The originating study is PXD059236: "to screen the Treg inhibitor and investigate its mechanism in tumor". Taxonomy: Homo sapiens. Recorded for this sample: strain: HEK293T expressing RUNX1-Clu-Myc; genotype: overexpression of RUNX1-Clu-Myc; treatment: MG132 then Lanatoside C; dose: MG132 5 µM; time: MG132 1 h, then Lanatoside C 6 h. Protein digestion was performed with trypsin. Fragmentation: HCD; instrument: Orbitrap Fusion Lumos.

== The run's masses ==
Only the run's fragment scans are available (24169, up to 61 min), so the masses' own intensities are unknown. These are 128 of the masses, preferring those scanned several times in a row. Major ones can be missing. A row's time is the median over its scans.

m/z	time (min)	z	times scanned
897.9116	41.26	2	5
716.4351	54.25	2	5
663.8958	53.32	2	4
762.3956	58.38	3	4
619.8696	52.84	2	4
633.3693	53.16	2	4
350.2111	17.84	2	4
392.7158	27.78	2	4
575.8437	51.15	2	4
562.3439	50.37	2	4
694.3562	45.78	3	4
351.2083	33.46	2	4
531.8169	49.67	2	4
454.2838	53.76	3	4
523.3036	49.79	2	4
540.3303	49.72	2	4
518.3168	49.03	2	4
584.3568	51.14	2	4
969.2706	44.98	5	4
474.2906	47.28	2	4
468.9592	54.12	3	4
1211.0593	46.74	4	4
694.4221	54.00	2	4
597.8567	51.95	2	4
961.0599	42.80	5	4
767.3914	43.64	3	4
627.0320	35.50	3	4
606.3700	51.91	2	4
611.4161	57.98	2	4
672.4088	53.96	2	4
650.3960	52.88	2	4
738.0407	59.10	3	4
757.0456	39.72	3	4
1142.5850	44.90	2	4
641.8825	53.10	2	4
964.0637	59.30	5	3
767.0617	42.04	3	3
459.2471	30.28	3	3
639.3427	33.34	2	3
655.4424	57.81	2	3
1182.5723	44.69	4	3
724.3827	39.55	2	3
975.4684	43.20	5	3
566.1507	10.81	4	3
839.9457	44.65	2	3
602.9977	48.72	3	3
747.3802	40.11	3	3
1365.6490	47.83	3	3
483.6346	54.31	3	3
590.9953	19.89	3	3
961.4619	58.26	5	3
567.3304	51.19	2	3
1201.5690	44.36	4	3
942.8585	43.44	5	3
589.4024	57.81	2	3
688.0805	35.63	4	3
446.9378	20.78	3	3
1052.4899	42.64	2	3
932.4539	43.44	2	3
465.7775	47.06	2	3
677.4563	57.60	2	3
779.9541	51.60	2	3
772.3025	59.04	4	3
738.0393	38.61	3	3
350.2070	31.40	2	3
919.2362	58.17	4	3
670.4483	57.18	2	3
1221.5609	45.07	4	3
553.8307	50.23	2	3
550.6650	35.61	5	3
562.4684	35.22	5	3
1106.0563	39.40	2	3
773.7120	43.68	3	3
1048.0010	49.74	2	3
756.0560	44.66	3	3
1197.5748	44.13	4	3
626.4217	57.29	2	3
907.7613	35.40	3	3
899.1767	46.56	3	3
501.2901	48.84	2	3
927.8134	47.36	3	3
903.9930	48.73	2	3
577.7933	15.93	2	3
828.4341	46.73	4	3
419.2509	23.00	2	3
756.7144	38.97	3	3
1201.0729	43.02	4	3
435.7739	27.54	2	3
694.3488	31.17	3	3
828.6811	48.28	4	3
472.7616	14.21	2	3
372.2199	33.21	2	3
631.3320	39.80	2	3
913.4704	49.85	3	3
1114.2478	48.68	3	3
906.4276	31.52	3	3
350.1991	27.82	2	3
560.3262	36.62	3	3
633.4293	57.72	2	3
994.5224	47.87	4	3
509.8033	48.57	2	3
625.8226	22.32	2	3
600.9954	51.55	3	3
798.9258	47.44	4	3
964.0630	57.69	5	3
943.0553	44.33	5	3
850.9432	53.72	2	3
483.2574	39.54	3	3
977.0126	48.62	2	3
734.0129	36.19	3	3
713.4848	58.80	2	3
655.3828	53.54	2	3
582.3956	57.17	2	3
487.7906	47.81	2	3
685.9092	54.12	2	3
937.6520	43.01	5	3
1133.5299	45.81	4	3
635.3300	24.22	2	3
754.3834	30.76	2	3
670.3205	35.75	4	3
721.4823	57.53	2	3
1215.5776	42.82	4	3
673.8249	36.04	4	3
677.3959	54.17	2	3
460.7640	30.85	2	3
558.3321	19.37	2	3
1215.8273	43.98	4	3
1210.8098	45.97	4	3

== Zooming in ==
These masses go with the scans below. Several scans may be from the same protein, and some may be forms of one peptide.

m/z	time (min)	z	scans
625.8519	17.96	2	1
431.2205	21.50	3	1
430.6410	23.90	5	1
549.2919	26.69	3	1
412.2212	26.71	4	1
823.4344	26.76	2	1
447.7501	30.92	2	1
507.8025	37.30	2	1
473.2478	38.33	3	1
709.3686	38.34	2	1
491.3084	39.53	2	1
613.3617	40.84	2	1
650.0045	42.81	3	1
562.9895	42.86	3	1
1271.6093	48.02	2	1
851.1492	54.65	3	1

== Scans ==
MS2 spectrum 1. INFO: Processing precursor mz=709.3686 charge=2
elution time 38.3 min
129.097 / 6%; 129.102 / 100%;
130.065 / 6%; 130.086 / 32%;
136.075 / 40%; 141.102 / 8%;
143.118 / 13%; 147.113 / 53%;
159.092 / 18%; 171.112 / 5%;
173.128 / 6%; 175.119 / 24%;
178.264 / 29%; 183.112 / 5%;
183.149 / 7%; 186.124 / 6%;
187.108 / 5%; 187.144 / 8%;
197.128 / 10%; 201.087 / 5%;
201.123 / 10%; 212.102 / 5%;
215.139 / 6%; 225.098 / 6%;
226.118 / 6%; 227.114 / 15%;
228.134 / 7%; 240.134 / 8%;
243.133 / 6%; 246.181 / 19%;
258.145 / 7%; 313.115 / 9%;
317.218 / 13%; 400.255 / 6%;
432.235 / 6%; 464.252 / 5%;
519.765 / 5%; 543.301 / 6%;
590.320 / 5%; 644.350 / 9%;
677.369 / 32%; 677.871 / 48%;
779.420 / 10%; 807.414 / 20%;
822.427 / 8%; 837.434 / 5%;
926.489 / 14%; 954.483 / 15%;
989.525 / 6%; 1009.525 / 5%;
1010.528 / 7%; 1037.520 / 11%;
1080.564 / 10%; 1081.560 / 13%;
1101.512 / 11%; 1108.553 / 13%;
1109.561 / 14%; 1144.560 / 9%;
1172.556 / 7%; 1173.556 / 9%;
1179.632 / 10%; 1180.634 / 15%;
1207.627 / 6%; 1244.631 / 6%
ID: SRWLTYFM[Oxidation]AVK
P(correct): 0.99
Protein: ATP-dependent RNA helicase DHX30 (DHX30, Q7L2E3)
Fragment assignments:
129.102	y1-H2O
130.086	y1-NH3
136.075	Y immonium
147.113	y1
159.092	W immonium
227.114	b2-NH3
246.181	y2
317.218	y3
400.255	y4-CH4SO
464.252	y4
543.301	b4
644.350	b5
677.369	parent-CH4SO^2
677.871	parent-CH4SO^2 isotope
779.420	a6
807.414	b6
926.489	a7
954.483	b7
1037.520	b8-CH4SO
1101.512	b8
1108.553	b9-CH4SO
1109.561	b9-CH4SO isotope
1144.560	a9
1172.556	b9
1173.556	b9 isotope
1207.627	b10-CH4SO

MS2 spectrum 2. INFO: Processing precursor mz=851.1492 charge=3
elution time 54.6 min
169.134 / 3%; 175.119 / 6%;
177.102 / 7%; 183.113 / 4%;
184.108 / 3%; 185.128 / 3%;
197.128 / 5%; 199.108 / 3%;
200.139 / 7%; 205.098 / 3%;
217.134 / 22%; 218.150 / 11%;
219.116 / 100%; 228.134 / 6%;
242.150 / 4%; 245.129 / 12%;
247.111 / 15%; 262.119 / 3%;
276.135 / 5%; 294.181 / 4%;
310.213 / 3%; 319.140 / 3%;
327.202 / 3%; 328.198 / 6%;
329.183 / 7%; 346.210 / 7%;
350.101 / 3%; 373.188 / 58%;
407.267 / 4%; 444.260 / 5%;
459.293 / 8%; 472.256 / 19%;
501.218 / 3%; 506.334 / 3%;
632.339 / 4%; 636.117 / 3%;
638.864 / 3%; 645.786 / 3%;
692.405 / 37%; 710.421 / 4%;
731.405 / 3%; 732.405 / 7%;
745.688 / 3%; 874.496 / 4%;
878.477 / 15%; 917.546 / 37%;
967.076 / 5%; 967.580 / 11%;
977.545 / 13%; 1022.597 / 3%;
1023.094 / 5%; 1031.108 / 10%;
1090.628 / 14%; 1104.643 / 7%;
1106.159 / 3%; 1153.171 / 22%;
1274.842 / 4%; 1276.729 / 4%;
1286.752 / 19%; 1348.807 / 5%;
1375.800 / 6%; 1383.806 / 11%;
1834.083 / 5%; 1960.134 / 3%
ID: M[Oxidation]VPFQVPEILRTPLENLVLQAK
P(correct): 0.90
Protein: ATP-dependent RNA helicase DHX30 (DHX30, Q7L2E3)
Fragment assignments:
183.113	b2-CH4SO
200.139	y2-H2O
218.150	y2
219.116	a2
247.111	b2
327.202	internal NLV
328.198	y3-H2O
329.183	y3-NH3
346.210	y3
373.188	internal PFQ
459.293	y4
472.256	internal VPFQ
710.421	internal PEILRT
917.546	y16^2
967.076	y17^2
967.580	y17^2 isotope
1022.597	y18-NH3^2
1023.094	y18-NH3^2 isotope
1031.108	y18^2
1104.643	y19^2
1153.171	y20^2
1834.083	y16

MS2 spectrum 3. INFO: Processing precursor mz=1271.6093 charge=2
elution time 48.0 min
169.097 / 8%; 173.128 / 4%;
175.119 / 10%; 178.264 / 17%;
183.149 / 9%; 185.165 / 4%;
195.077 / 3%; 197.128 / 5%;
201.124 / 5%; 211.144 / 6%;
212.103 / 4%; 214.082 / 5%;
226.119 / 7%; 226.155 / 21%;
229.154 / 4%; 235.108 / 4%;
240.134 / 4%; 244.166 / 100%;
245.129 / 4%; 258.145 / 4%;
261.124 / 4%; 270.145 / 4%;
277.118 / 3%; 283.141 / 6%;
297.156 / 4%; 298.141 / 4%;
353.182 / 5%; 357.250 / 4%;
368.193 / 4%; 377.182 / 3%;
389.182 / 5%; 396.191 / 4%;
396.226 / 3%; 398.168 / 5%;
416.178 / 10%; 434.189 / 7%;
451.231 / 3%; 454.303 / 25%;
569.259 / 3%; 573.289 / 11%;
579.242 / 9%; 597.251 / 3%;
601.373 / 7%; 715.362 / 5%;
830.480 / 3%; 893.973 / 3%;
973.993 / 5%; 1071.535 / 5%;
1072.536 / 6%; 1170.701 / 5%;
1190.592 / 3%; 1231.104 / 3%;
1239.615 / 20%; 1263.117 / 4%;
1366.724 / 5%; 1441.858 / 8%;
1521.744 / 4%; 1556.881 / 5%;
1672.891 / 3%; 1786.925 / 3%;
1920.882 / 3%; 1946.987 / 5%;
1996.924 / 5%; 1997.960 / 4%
ID: GSSFEM[Oxidation]TDDDSAIRALTQFPLPK
P(correct): 0.90
Protein: ATP-dependent RNA helicase DHX30 (DHX30, Q7L2E3)
Fragment assignments:
214.082	b3-H2O
226.155	y2-H2O
244.166	y2
357.250	y3
377.182	internal TQF
454.303	y4
601.373	y5
830.480	y7
893.973	y16^2
1170.701	y10
1190.592	y21-H2O^2
1239.615	parent-CH4SO^2
1441.858	y13
1556.881	y14
1786.925	y16

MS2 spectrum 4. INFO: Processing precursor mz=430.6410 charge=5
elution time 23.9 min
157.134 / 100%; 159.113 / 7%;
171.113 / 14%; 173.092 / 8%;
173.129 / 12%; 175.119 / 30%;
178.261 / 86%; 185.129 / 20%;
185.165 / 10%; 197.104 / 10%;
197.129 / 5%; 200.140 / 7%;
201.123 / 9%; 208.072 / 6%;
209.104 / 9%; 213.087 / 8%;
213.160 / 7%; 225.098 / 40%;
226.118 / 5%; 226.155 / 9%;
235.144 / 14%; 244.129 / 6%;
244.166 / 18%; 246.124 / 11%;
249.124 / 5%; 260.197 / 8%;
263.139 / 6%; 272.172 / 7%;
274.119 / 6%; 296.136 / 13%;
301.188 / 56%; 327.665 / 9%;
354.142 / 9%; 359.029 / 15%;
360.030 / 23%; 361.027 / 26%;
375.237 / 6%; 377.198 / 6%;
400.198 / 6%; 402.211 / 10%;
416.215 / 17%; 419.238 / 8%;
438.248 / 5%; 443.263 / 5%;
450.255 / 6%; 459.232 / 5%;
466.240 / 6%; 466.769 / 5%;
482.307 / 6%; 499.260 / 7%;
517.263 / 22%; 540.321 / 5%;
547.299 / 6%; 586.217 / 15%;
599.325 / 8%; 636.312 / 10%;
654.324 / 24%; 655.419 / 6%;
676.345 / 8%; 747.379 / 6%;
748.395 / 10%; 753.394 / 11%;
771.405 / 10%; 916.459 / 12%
ID: ALGISHAKDKLVYVHTN[Deamidated]GPK
P(correct): 0.90
Protein: ATP-dependent RNA helicase DHX30 (DHX30, Q7L2E3)
Fragment assignments:
157.134	a2
185.129	b2
226.155	y2-H2O
244.166	y2
296.136	internal SHA
301.188	y3
327.665	y6^2
354.142	internal HTN[Deamidated]
377.198	y7^2
400.198	internal YVH
416.215	y4
443.263	internal AKDK
517.263	y5
636.312	y6-H2O
654.324	y6
753.394	y7
916.459	y8

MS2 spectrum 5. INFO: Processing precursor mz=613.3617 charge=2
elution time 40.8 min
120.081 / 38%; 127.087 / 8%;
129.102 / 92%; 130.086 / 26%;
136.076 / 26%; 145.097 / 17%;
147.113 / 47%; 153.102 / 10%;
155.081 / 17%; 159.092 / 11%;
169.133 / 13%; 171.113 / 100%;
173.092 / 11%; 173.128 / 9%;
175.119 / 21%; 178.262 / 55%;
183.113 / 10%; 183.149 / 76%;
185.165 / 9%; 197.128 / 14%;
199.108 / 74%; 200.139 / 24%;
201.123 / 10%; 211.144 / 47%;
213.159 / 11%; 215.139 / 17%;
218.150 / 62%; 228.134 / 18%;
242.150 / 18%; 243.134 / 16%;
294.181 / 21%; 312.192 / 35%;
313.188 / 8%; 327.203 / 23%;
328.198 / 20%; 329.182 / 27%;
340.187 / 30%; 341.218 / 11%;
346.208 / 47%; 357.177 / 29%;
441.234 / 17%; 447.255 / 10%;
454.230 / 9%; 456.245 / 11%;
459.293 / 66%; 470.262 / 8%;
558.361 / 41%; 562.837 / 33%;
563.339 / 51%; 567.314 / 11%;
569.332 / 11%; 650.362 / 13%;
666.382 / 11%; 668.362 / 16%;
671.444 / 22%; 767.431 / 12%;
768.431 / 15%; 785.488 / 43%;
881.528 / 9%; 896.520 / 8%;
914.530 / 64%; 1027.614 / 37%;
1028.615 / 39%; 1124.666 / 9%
Against scan 2, this peptide measures about 1325.72 Da lighter. Recurring here: that scan's y2, y3 and y4.
ID: TPLENLVLQAK
P(correct): 0.99
Protein: ATP-dependent RNA helicase DHX30 (DHX30, Q7L2E3)
Fragment assignments:
129.102	y1-H2O
130.086	y1-NH3
147.113	y1
171.113	a2
183.149	internal PL-CO
185.165	internal LV-CO
199.108	b2
200.139	y2-H2O
201.123	y2-NH3
211.144	internal PL
213.159	internal LV
215.139	internal LE-CO
218.150	y2
228.134	internal NL
242.150	internal LQ
243.134	internal LE
294.181	b3-H2O
312.192	b3
313.188	internal LQA
327.203	internal NLV
328.198	y3-H2O
329.182	y3-NH3
340.187	internal PLE
341.218	internal VLQ
346.208	y3
357.177	internal LEN
441.234	b4
454.230	internal PLEN
456.245	internal ENLV
459.293	y4
470.262	internal LENL
558.361	y5
562.837	y10^2
567.314	internal PLENL
666.382	internal PLENLV
668.362	b6
671.444	y6
767.431	b7
785.488	y7
896.520	y8-H2O
914.530	y8
1027.614	y9
1028.615	y9 isotope
1124.666	y10

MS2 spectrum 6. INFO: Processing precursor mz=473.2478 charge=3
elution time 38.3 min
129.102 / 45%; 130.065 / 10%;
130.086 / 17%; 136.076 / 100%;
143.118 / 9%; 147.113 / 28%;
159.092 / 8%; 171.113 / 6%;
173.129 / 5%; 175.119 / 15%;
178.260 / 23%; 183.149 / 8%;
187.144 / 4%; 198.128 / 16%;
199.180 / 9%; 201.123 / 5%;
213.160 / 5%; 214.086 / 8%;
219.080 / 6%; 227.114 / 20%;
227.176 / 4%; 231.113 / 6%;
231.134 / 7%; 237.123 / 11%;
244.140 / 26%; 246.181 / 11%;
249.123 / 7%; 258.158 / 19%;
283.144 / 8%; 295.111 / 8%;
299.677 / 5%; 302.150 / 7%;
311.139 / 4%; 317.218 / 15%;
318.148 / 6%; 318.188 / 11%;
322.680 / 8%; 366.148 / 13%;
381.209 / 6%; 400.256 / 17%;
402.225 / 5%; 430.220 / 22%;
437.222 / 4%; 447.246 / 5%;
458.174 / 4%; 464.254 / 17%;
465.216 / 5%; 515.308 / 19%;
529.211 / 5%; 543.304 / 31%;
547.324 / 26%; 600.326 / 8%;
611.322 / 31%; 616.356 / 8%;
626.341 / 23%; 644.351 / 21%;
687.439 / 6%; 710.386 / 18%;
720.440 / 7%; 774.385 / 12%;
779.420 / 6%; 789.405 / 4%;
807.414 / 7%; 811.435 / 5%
The same neutral mass as scan 1, at another charge and at about the same time. Shared peaks include that scan's b4, b5, b6, y1, y2, y3 and y4.
ID: SRWLTYFM[Oxidation]AVK
P(correct): 0.99
Protein: ATP-dependent RNA helicase DHX30 (DHX30, Q7L2E3)
Fragment assignments:
129.102	y1-H2O
130.086	y1-NH3
136.076	Y immonium
143.118	internal AV-CO
147.113	y1
159.092	W immonium
171.113	internal AV
219.080	internal M[Oxidation]A
227.114	b2-NH3
244.140	b2
246.181	y2
283.144	internal YF-CO
295.111	internal FM[Oxidation]
311.139	internal YF
317.218	y3
318.148	internal M[Oxidation]AV
322.680	b5^2
366.148	internal FM[Oxidation]A
400.256	y4-CH4SO
402.225	a3
430.220	b3
458.174	internal YFM[Oxidation]
464.254	y4
465.216	internal FM[Oxidation]AV
515.308	a4
529.211	internal YFM[Oxidation]A
543.304	b4
547.324	y5-CH4SO
611.322	y5
616.356	a5
626.341	b5-H2O
644.351	b5
710.386	y6-CH4SO
774.385	y6
779.420	a6
789.405	b6-H2O
807.414	b6
811.435	y7-CH4SO

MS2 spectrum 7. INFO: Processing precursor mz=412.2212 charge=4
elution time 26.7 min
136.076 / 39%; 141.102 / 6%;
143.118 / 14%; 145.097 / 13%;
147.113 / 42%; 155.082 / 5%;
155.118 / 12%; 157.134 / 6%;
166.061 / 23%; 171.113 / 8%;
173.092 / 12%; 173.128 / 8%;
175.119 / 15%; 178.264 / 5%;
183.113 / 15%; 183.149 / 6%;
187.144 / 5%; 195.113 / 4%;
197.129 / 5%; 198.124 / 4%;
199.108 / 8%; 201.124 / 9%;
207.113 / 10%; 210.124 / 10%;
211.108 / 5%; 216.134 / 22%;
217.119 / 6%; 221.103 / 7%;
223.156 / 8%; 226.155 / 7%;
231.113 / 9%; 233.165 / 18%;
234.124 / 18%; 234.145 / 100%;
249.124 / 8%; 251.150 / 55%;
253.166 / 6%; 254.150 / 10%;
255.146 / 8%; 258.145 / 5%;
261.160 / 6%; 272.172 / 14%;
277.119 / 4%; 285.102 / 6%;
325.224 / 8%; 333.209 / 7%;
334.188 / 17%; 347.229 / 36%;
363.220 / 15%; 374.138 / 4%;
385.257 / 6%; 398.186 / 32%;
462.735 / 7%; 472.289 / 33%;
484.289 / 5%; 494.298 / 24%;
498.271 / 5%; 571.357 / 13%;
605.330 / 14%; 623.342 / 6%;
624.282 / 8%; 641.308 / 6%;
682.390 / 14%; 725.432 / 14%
ID: IHM[Oxidation]PEKTAVEFLSK
P(correct): 0.99
Protein: ATP-dependent RNA helicase DHX30 (DHX30, Q7L2E3)
Fragment assignments:
143.118	internal AV-CO
145.097	internal TA-CO
147.113	y1
155.082	internal TA-H2O
171.113	internal AV
173.092	internal TA
173.128	internal LS-CO
183.113	internal LS-H2O
201.124	internal LS
216.134	y2-H2O
217.119	y2-NH3
223.156	a2
233.165	internal FL-CO
234.145	y2
249.124	internal EF-CO
251.150	b2
258.145	internal EK
261.160	internal FL
277.119	internal EF
285.102	internal HM[Oxidation]
334.188	b3-CH4SO
347.229	y3
374.138	internal M[Oxidation]PE
398.186	b3
462.735	b8^2
494.298	y4
605.330	y5-H2O
623.342	y5
624.282	b5

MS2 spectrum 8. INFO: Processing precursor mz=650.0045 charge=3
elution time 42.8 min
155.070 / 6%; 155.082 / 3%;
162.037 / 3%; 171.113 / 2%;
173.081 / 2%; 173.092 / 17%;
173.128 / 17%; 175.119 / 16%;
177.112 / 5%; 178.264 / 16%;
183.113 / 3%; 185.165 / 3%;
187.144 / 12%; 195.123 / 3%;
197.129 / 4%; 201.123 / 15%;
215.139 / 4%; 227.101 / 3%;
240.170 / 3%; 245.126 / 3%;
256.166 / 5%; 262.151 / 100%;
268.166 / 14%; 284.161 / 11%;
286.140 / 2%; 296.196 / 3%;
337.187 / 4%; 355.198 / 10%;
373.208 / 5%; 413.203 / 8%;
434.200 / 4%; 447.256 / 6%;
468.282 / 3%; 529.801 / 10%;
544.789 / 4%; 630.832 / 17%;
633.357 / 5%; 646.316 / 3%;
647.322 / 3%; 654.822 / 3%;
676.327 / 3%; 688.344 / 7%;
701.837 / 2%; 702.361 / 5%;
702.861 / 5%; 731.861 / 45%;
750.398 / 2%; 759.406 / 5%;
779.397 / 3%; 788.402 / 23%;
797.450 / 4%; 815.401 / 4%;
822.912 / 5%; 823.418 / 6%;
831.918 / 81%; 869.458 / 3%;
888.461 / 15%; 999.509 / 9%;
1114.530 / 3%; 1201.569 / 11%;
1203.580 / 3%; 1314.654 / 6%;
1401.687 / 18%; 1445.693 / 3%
ID: ATISLSDSDLLRLEGDSR
P(correct): 0.99
Protein: ATP-dependent RNA helicase DHX30 (DHX30, Q7L2E3)
Fragment assignments:
155.082	b2-H2O
173.092	b2
173.128	internal IS-CO
175.119	y1
183.113	internal IS-H2O
187.144	internal TI-CO
197.129	internal TI-H2O
201.123	internal IS
215.139	internal TI
245.126	y2-NH3
262.151	y2
268.166	b3-H2O
355.198	b4-H2O
373.208	b4
434.200	y4
468.282	b5-H2O
529.801	y9^2
630.832	y11^2
676.327	y6
731.861	y13^2
779.397	y14-H2O^2
788.402	y14^2
815.401	y7-NH3
822.912	y15-H2O^2
823.418	y15-H2O^2 isotope
831.918	y15^2
888.461	y16^2
1445.693	y13-NH3

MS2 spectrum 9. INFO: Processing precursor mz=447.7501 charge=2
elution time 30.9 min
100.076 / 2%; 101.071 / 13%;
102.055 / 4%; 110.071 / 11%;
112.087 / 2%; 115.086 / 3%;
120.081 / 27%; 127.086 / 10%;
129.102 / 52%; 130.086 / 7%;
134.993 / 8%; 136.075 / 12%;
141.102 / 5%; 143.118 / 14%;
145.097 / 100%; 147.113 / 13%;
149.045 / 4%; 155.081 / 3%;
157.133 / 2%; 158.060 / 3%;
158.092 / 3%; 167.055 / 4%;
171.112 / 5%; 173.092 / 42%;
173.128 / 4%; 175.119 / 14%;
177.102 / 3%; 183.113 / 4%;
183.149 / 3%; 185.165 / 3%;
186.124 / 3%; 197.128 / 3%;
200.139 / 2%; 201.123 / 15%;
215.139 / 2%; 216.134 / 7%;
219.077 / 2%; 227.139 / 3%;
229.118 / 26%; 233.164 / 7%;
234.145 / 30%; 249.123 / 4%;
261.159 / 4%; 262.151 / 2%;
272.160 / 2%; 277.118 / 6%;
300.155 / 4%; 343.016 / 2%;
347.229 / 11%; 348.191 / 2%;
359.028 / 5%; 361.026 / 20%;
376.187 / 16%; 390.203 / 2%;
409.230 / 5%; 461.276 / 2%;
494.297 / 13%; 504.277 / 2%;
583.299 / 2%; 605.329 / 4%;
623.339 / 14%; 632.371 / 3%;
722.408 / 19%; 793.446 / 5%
Compared with scan 7, this peptide measures about 751.37 Da lighter. The peaks in common include that scan's y1, y2, y3, y4 and y5.
ID: TAVEFLSK
P(correct): 0.99
Protein: ATP-dependent RNA helicase DHX30 (DHX30, Q7L2E3)
Fragment assignments:
102.055	E immonium
120.081	F immonium
129.102	y1-H2O
130.086	y1-NH3
143.118	internal AV-CO
145.097	a2
147.113	y1
155.081	b2-H2O
171.112	internal AV
173.092	b2
173.128	internal LS-CO
183.113	internal LS-H2O
201.123	internal LS
216.134	y2-H2O
229.118	internal VE
233.164	internal FL-CO
234.145	y2
249.123	internal EF-CO
261.159	internal FL
272.160	b3
277.118	internal EF
300.155	internal AVE
347.229	y3
348.191	internal FLS
376.187	internal VEF
390.203	internal EFL
494.297	y4
605.329	y5-H2O
623.339	y5
722.408	y6
793.446	y7

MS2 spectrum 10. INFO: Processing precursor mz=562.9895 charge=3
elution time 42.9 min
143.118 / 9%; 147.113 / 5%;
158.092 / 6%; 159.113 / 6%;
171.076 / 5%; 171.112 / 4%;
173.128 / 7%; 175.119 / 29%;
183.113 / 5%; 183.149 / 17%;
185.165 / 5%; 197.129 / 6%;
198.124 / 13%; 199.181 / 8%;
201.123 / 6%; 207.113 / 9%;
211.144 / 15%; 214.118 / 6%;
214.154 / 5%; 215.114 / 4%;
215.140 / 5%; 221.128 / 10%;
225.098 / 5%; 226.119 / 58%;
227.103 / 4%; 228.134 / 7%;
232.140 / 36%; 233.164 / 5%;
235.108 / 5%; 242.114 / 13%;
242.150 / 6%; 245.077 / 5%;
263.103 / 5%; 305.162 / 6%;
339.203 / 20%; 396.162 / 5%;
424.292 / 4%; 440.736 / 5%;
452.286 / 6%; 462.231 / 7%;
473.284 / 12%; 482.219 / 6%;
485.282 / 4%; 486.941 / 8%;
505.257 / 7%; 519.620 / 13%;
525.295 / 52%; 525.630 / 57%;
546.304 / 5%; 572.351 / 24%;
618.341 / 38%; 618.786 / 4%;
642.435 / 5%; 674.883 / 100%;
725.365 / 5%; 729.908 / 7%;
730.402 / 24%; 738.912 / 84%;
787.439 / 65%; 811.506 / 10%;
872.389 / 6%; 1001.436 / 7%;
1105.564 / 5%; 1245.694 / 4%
ID: IPQLLLERYVTEGR
P(correct): 0.99
Protein: ATP-dependent RNA helicase DHX30 (DHX30, Q7L2E3)
Fragment assignments:
158.092	y1-NH3
173.128	internal VT-CO
175.119	y1
183.113	internal VT-H2O
183.149	a2
198.124	internal PQ-CO
201.123	internal VT
211.144	b2
214.154	internal QL-CO
215.114	y2-NH3
226.119	internal PQ
232.140	y2
242.150	internal QL
339.203	b3
424.292	a4
440.736	y7^2
452.286	b4
462.231	y4
505.257	y8^2
525.295	y13^3
525.630	y13^3 isotope
618.341	y10^2
674.883	y11^2
729.908	y12-H2O^2
730.402	y12-NH3^2
738.912	y12^2
787.439	y13^2
1105.564	y9-NH3

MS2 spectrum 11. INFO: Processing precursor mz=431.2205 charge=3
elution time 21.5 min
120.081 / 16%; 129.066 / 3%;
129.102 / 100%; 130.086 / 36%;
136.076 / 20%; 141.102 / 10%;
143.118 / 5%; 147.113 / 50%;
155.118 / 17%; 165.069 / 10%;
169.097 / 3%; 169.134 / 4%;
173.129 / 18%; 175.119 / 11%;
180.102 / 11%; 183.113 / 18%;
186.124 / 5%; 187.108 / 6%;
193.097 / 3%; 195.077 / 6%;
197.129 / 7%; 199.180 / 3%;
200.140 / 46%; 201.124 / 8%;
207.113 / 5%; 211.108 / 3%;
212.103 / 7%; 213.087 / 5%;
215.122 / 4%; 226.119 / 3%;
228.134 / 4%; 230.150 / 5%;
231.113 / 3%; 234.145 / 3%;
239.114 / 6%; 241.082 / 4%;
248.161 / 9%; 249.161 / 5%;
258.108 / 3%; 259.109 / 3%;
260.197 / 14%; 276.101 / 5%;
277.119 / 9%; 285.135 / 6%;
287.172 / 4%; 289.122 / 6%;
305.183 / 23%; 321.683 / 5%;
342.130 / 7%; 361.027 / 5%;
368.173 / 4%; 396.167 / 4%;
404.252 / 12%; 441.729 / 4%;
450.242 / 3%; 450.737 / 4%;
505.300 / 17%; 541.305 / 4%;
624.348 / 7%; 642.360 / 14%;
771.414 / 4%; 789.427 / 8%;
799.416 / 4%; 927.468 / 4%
ID: NLM[Oxidation]QFHTVGTK
P(correct): 0.99
Protein: ATP-dependent RNA helicase DHX30 (DHX30, Q7L2E3)
Fragment assignments:
120.081	F immonium
129.102	y1-H2O
130.086	y1-NH3
147.113	y1
173.129	internal TV-CO
183.113	internal TV-H2O
200.140	a2
201.124	internal TV
211.108	b2-NH3
228.134	b2
230.150	y2-H2O
239.114	internal HT
248.161	y2
276.101	internal M[Oxidation]Q
285.135	internal FH
287.172	y3-H2O
305.183	y3
321.683	y6^2
404.252	y4
450.242	y8-H2O^2
450.737	y8-NH3^2
505.300	y5
624.348	y6-H2O
642.360	y6
771.414	y7-H2O
789.427	y7

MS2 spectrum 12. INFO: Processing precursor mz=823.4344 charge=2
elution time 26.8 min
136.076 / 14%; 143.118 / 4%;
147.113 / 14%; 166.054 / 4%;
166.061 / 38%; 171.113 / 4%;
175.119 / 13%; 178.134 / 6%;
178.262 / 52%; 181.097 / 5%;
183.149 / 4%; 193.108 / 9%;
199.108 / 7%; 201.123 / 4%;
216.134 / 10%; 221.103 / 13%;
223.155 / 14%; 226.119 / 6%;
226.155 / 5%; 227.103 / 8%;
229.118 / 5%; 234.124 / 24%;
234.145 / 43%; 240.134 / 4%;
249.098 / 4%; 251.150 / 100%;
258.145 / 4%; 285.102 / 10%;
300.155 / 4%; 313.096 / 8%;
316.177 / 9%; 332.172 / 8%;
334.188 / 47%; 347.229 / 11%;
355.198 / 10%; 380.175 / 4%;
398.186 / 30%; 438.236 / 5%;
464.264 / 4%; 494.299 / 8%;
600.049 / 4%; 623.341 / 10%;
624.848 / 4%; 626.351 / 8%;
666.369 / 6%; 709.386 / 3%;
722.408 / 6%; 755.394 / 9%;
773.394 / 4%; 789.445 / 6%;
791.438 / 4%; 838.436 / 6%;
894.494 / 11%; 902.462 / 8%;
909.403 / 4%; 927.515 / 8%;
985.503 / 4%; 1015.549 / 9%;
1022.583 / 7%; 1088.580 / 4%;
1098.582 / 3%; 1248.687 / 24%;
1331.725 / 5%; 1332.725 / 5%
Same neutral mass as scan 7, in a different charge state and at about the same time. Shared peaks include scan 7's b2, b3, y1, y2, y3, y4 and y5.
ID: IHM[Oxidation]PEKTAVEFLSK
P(correct): 0.99
Protein: ATP-dependent RNA helicase DHX30 (DHX30, Q7L2E3)
Fragment assignments:
143.118	internal AV-CO
147.113	y1
171.113	internal AV
199.108	internal PE-CO
201.123	internal LS
216.134	y2-H2O
223.155	a2
227.103	internal PE
229.118	internal VE
234.145	y2
240.134	internal EK-H2O
251.150	b2
258.145	internal EK
285.102	internal HM[Oxidation]
300.155	internal AVE
334.188	b3-CH4SO
347.229	y3
355.198	internal PEK
380.175	b3-H2O
398.186	b3
494.299	y4
623.341	y5
624.848	y11^2
626.351	internal PEKTAV
722.408	y6
791.438	parent-CH4SO^2
894.494	y8
1022.583	y9
1088.580	b10-CH4SO
1248.687	y11
1331.725	y12-CH4SO
1332.725	y12-CH4SO isotope

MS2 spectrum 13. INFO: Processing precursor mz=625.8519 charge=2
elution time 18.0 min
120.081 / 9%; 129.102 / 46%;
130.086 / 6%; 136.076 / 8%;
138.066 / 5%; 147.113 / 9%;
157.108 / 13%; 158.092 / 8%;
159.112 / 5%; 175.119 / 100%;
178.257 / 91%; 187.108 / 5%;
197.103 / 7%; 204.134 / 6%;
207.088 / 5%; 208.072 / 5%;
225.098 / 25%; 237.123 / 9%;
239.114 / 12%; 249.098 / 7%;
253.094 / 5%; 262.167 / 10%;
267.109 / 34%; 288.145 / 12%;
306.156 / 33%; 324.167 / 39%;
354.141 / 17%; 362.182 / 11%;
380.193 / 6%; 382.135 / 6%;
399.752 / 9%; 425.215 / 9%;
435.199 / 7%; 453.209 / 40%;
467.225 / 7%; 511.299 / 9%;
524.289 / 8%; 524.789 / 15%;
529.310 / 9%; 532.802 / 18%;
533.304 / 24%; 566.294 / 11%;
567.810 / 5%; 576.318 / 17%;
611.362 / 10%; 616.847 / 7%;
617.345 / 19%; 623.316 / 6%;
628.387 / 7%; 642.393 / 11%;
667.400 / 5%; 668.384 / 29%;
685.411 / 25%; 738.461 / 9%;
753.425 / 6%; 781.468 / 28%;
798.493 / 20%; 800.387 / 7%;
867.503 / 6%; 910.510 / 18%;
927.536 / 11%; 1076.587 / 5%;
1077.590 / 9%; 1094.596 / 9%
ID: VSHELGPSLRR
P(correct): 0.99
Protein: ATP-dependent RNA helicase DHX30 (DHX30, Q7L2E3)
Fragment assignments:
157.108	y1-H2O
158.092	y1-NH3
159.112	a2
175.119	y1
187.108	b2
197.103	internal SH-CO
207.088	internal SH-H2O
225.098	internal SH
239.114	internal HE-CO
249.098	internal HE-H2O
267.109	internal HE
306.156	b3-H2O
324.167	b3
354.141	internal SHE
362.182	internal HEL-H2O
380.193	internal HEL
399.752	y7^2
425.215	a4
435.199	b4-H2O
453.209	b4
467.225	internal SHEL
524.289	y9-NH3^2
532.802	y9^2
533.304	y9^2 isotope
566.294	b5
567.810	y10-NH3^2
576.318	y10^2
611.362	y5-NH3
616.847	parent-H2O^2
617.345	parent-NH3^2
623.316	b6
628.387	y5
667.400	y6-H2O
668.384	y6-NH3
685.411	y6
781.468	y7-NH3
798.493	y7
910.510	y8-NH3
927.536	y8
1076.587	b10

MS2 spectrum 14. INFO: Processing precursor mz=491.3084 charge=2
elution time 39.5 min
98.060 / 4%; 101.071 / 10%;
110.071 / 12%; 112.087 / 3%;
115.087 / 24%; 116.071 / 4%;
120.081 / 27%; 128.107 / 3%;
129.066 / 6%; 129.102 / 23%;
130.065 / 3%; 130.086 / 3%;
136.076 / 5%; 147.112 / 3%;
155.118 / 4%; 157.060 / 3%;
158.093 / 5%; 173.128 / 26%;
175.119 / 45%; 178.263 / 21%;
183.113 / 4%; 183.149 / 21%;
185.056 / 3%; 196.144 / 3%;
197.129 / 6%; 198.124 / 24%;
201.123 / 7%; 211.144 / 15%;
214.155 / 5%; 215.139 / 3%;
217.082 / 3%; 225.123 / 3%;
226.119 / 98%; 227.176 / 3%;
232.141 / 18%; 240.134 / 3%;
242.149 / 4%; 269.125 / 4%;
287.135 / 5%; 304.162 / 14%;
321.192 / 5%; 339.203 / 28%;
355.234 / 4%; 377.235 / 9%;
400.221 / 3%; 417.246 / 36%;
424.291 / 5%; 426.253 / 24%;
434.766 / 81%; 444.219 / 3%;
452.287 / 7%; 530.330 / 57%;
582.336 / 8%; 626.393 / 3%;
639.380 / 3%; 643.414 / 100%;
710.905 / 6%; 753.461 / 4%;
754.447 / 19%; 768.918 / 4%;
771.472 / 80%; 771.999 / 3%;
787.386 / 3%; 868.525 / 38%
Compared with scan 10, the neutral mass is about 705.34 Da lighter. Shared peaks include scan 10's b2, b3, b4 and y1. Shifted by that mass, divided by the ion's charge: scan 10's y13^2 to 434.766 (y7^2 here).
ID: IPQLLLER
P(correct): 0.99
Protein: ATP-dependent RNA helicase DHX30 (DHX30, Q7L2E3)
Fragment assignments:
101.071	Q immonium
112.087	R-NH3 immonium
158.093	y1-NH3
175.119	y1
183.149	a2
198.124	internal PQ-CO
211.144	b2
214.155	internal QL-CO
226.119	internal PQ
227.176	internal LL
242.149	internal QL
287.135	y2-NH3
304.162	y2
321.192	b3-H2O
339.203	b3
355.234	internal QLL
377.235	y6-H2O^2
400.221	y3-NH3
417.246	y3
424.291	a4
426.253	y7-NH3^2
434.766	y7^2
452.287	b4
530.330	y4
626.393	y5-NH3
643.414	y5
753.461	y6-H2O
754.447	y6-NH3
771.472	y6
868.525	y7

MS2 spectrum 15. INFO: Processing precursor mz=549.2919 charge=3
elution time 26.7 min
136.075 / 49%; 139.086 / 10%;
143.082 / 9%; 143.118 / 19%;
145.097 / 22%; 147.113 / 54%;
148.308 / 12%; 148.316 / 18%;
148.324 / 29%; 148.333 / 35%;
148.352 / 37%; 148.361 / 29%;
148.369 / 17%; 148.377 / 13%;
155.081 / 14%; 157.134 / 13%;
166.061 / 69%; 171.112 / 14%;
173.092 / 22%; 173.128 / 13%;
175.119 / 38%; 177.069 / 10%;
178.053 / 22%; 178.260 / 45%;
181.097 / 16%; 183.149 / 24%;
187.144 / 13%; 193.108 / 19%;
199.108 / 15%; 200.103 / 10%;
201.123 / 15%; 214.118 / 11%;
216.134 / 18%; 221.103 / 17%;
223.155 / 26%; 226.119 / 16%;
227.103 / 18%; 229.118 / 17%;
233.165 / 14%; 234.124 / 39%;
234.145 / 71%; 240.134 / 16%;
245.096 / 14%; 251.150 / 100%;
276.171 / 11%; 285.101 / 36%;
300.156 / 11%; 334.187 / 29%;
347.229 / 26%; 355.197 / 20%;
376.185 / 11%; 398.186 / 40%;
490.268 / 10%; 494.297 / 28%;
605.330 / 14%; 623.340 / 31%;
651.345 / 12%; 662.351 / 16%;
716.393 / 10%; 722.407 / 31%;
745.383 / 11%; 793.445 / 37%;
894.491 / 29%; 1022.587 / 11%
Same neutral mass as scan 12, at another charge and at about the same time. Shared peaks include scan 12's y1, y2, y3, y4, y5, y6, y8 and y9.
ID: IHM[Oxidation]PEKTAVEFLSK
P(correct): 0.99
Protein: ATP-dependent RNA helicase DHX30 (DHX30, Q7L2E3)
Fragment assignments:
147.113	y1
216.134	y2-H2O
223.155	a2
234.145	y2
251.150	b2
300.156	internal AVE
334.187	b3-CH4SO
347.229	y3
355.197	internal PEK
376.185	internal VEF
398.186	b3
494.297	y4
605.330	y5-H2O
623.340	y5
722.407	y6
793.445	y7
894.491	y8
1022.587	y9

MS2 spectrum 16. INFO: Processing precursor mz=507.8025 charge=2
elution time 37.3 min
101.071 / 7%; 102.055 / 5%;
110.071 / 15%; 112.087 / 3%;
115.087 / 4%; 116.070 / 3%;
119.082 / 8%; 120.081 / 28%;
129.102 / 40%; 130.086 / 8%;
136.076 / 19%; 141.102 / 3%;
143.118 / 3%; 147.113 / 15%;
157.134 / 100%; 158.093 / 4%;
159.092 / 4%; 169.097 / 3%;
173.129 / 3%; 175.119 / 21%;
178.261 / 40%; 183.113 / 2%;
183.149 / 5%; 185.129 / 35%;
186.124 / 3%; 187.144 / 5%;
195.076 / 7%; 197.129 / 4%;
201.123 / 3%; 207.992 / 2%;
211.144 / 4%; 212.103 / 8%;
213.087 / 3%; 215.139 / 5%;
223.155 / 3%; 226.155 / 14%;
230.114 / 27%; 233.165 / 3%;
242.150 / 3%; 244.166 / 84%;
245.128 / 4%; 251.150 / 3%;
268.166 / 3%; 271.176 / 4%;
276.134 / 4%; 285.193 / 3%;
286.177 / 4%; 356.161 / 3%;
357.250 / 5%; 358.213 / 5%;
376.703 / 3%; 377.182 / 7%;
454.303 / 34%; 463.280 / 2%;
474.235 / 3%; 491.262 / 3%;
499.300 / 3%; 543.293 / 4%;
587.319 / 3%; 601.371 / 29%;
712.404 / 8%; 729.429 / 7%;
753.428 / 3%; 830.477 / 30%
Against scan 3, this peptide measures about 1527.61 Da lighter. The peaks in common include that scan's y2, y3, y4, y5 and y7.
ID: ALTQFPLPK
P(correct): 0.99
Protein: ATP-dependent RNA helicase DHX30 (DHX30, Q7L2E3)
Fragment assignments:
101.071	Q immonium
120.081	F immonium
129.102	y1-H2O
130.086	y1-NH3
147.113	y1
157.134	a2
183.149	internal PL-CO
185.129	b2
187.144	internal LT-CO
197.129	internal LT-H2O
211.144	internal PL
212.103	internal TQ-H2O
215.139	internal LT
226.155	y2-H2O
230.114	internal TQ
244.166	y2
245.128	internal FP
268.166	b3-H2O
276.134	internal QF
286.177	b3
357.250	y3
358.213	internal FPL
377.182	internal TQF
454.303	y4
463.280	y8-H2O^2
474.235	internal TQFP
543.293	b5-H2O
601.371	y5
712.404	y6-NH3
729.429	y6
753.428	b7-H2O
830.477	y7

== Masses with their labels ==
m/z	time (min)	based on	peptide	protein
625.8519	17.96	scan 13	VSHELGPSLRR	DHX30
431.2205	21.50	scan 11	NLM[Oxidation]QFHTVGTK	DHX30
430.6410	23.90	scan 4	ALGISHAKDKLVYVHTN[Deamidated]GPK	DHX30
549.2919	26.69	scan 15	IHM[Oxidation]PEKTAVEFLSK	DHX30
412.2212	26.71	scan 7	IHM[Oxidation]PEKTAVEFLSK	DHX30
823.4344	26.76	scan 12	IHM[Oxidation]PEKTAVEFLSK	DHX30
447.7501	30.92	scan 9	TAVEFLSK	DHX30
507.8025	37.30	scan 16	ALTQFPLPK	DHX30
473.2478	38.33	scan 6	SRWLTYFM[Oxidation]AVK	DHX30
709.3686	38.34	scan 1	SRWLTYFM[Oxidation]AVK	DHX30
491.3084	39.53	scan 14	IPQLLLER	DHX30
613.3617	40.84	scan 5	TPLENLVLQAK	DHX30
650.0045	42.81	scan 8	ATISLSDSDLLRLEGDSR	DHX30
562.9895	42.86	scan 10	IPQLLLERYVTEGR	DHX30
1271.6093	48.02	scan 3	GSSFEM[Oxidation]TDDDSAIRALTQFPLPK	DHX30
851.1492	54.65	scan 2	M[Oxidation]VPFQVPEILRTPLENLVLQAK	DHX30

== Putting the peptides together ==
- Scans 1, 2, 3, 4, 5, 6, 7, 8, 9, 10, 11, 12, 13, 14, 15 and 16: 13 peptides of ATP-dependent RNA helicase DHX30 (DHX30, Q7L2E3). These scans cover residues 64-83, 224-246, 264-274, 467-480, 503-513, 803-838, 1071-1081 and 1116-1133 of its 1194 residues.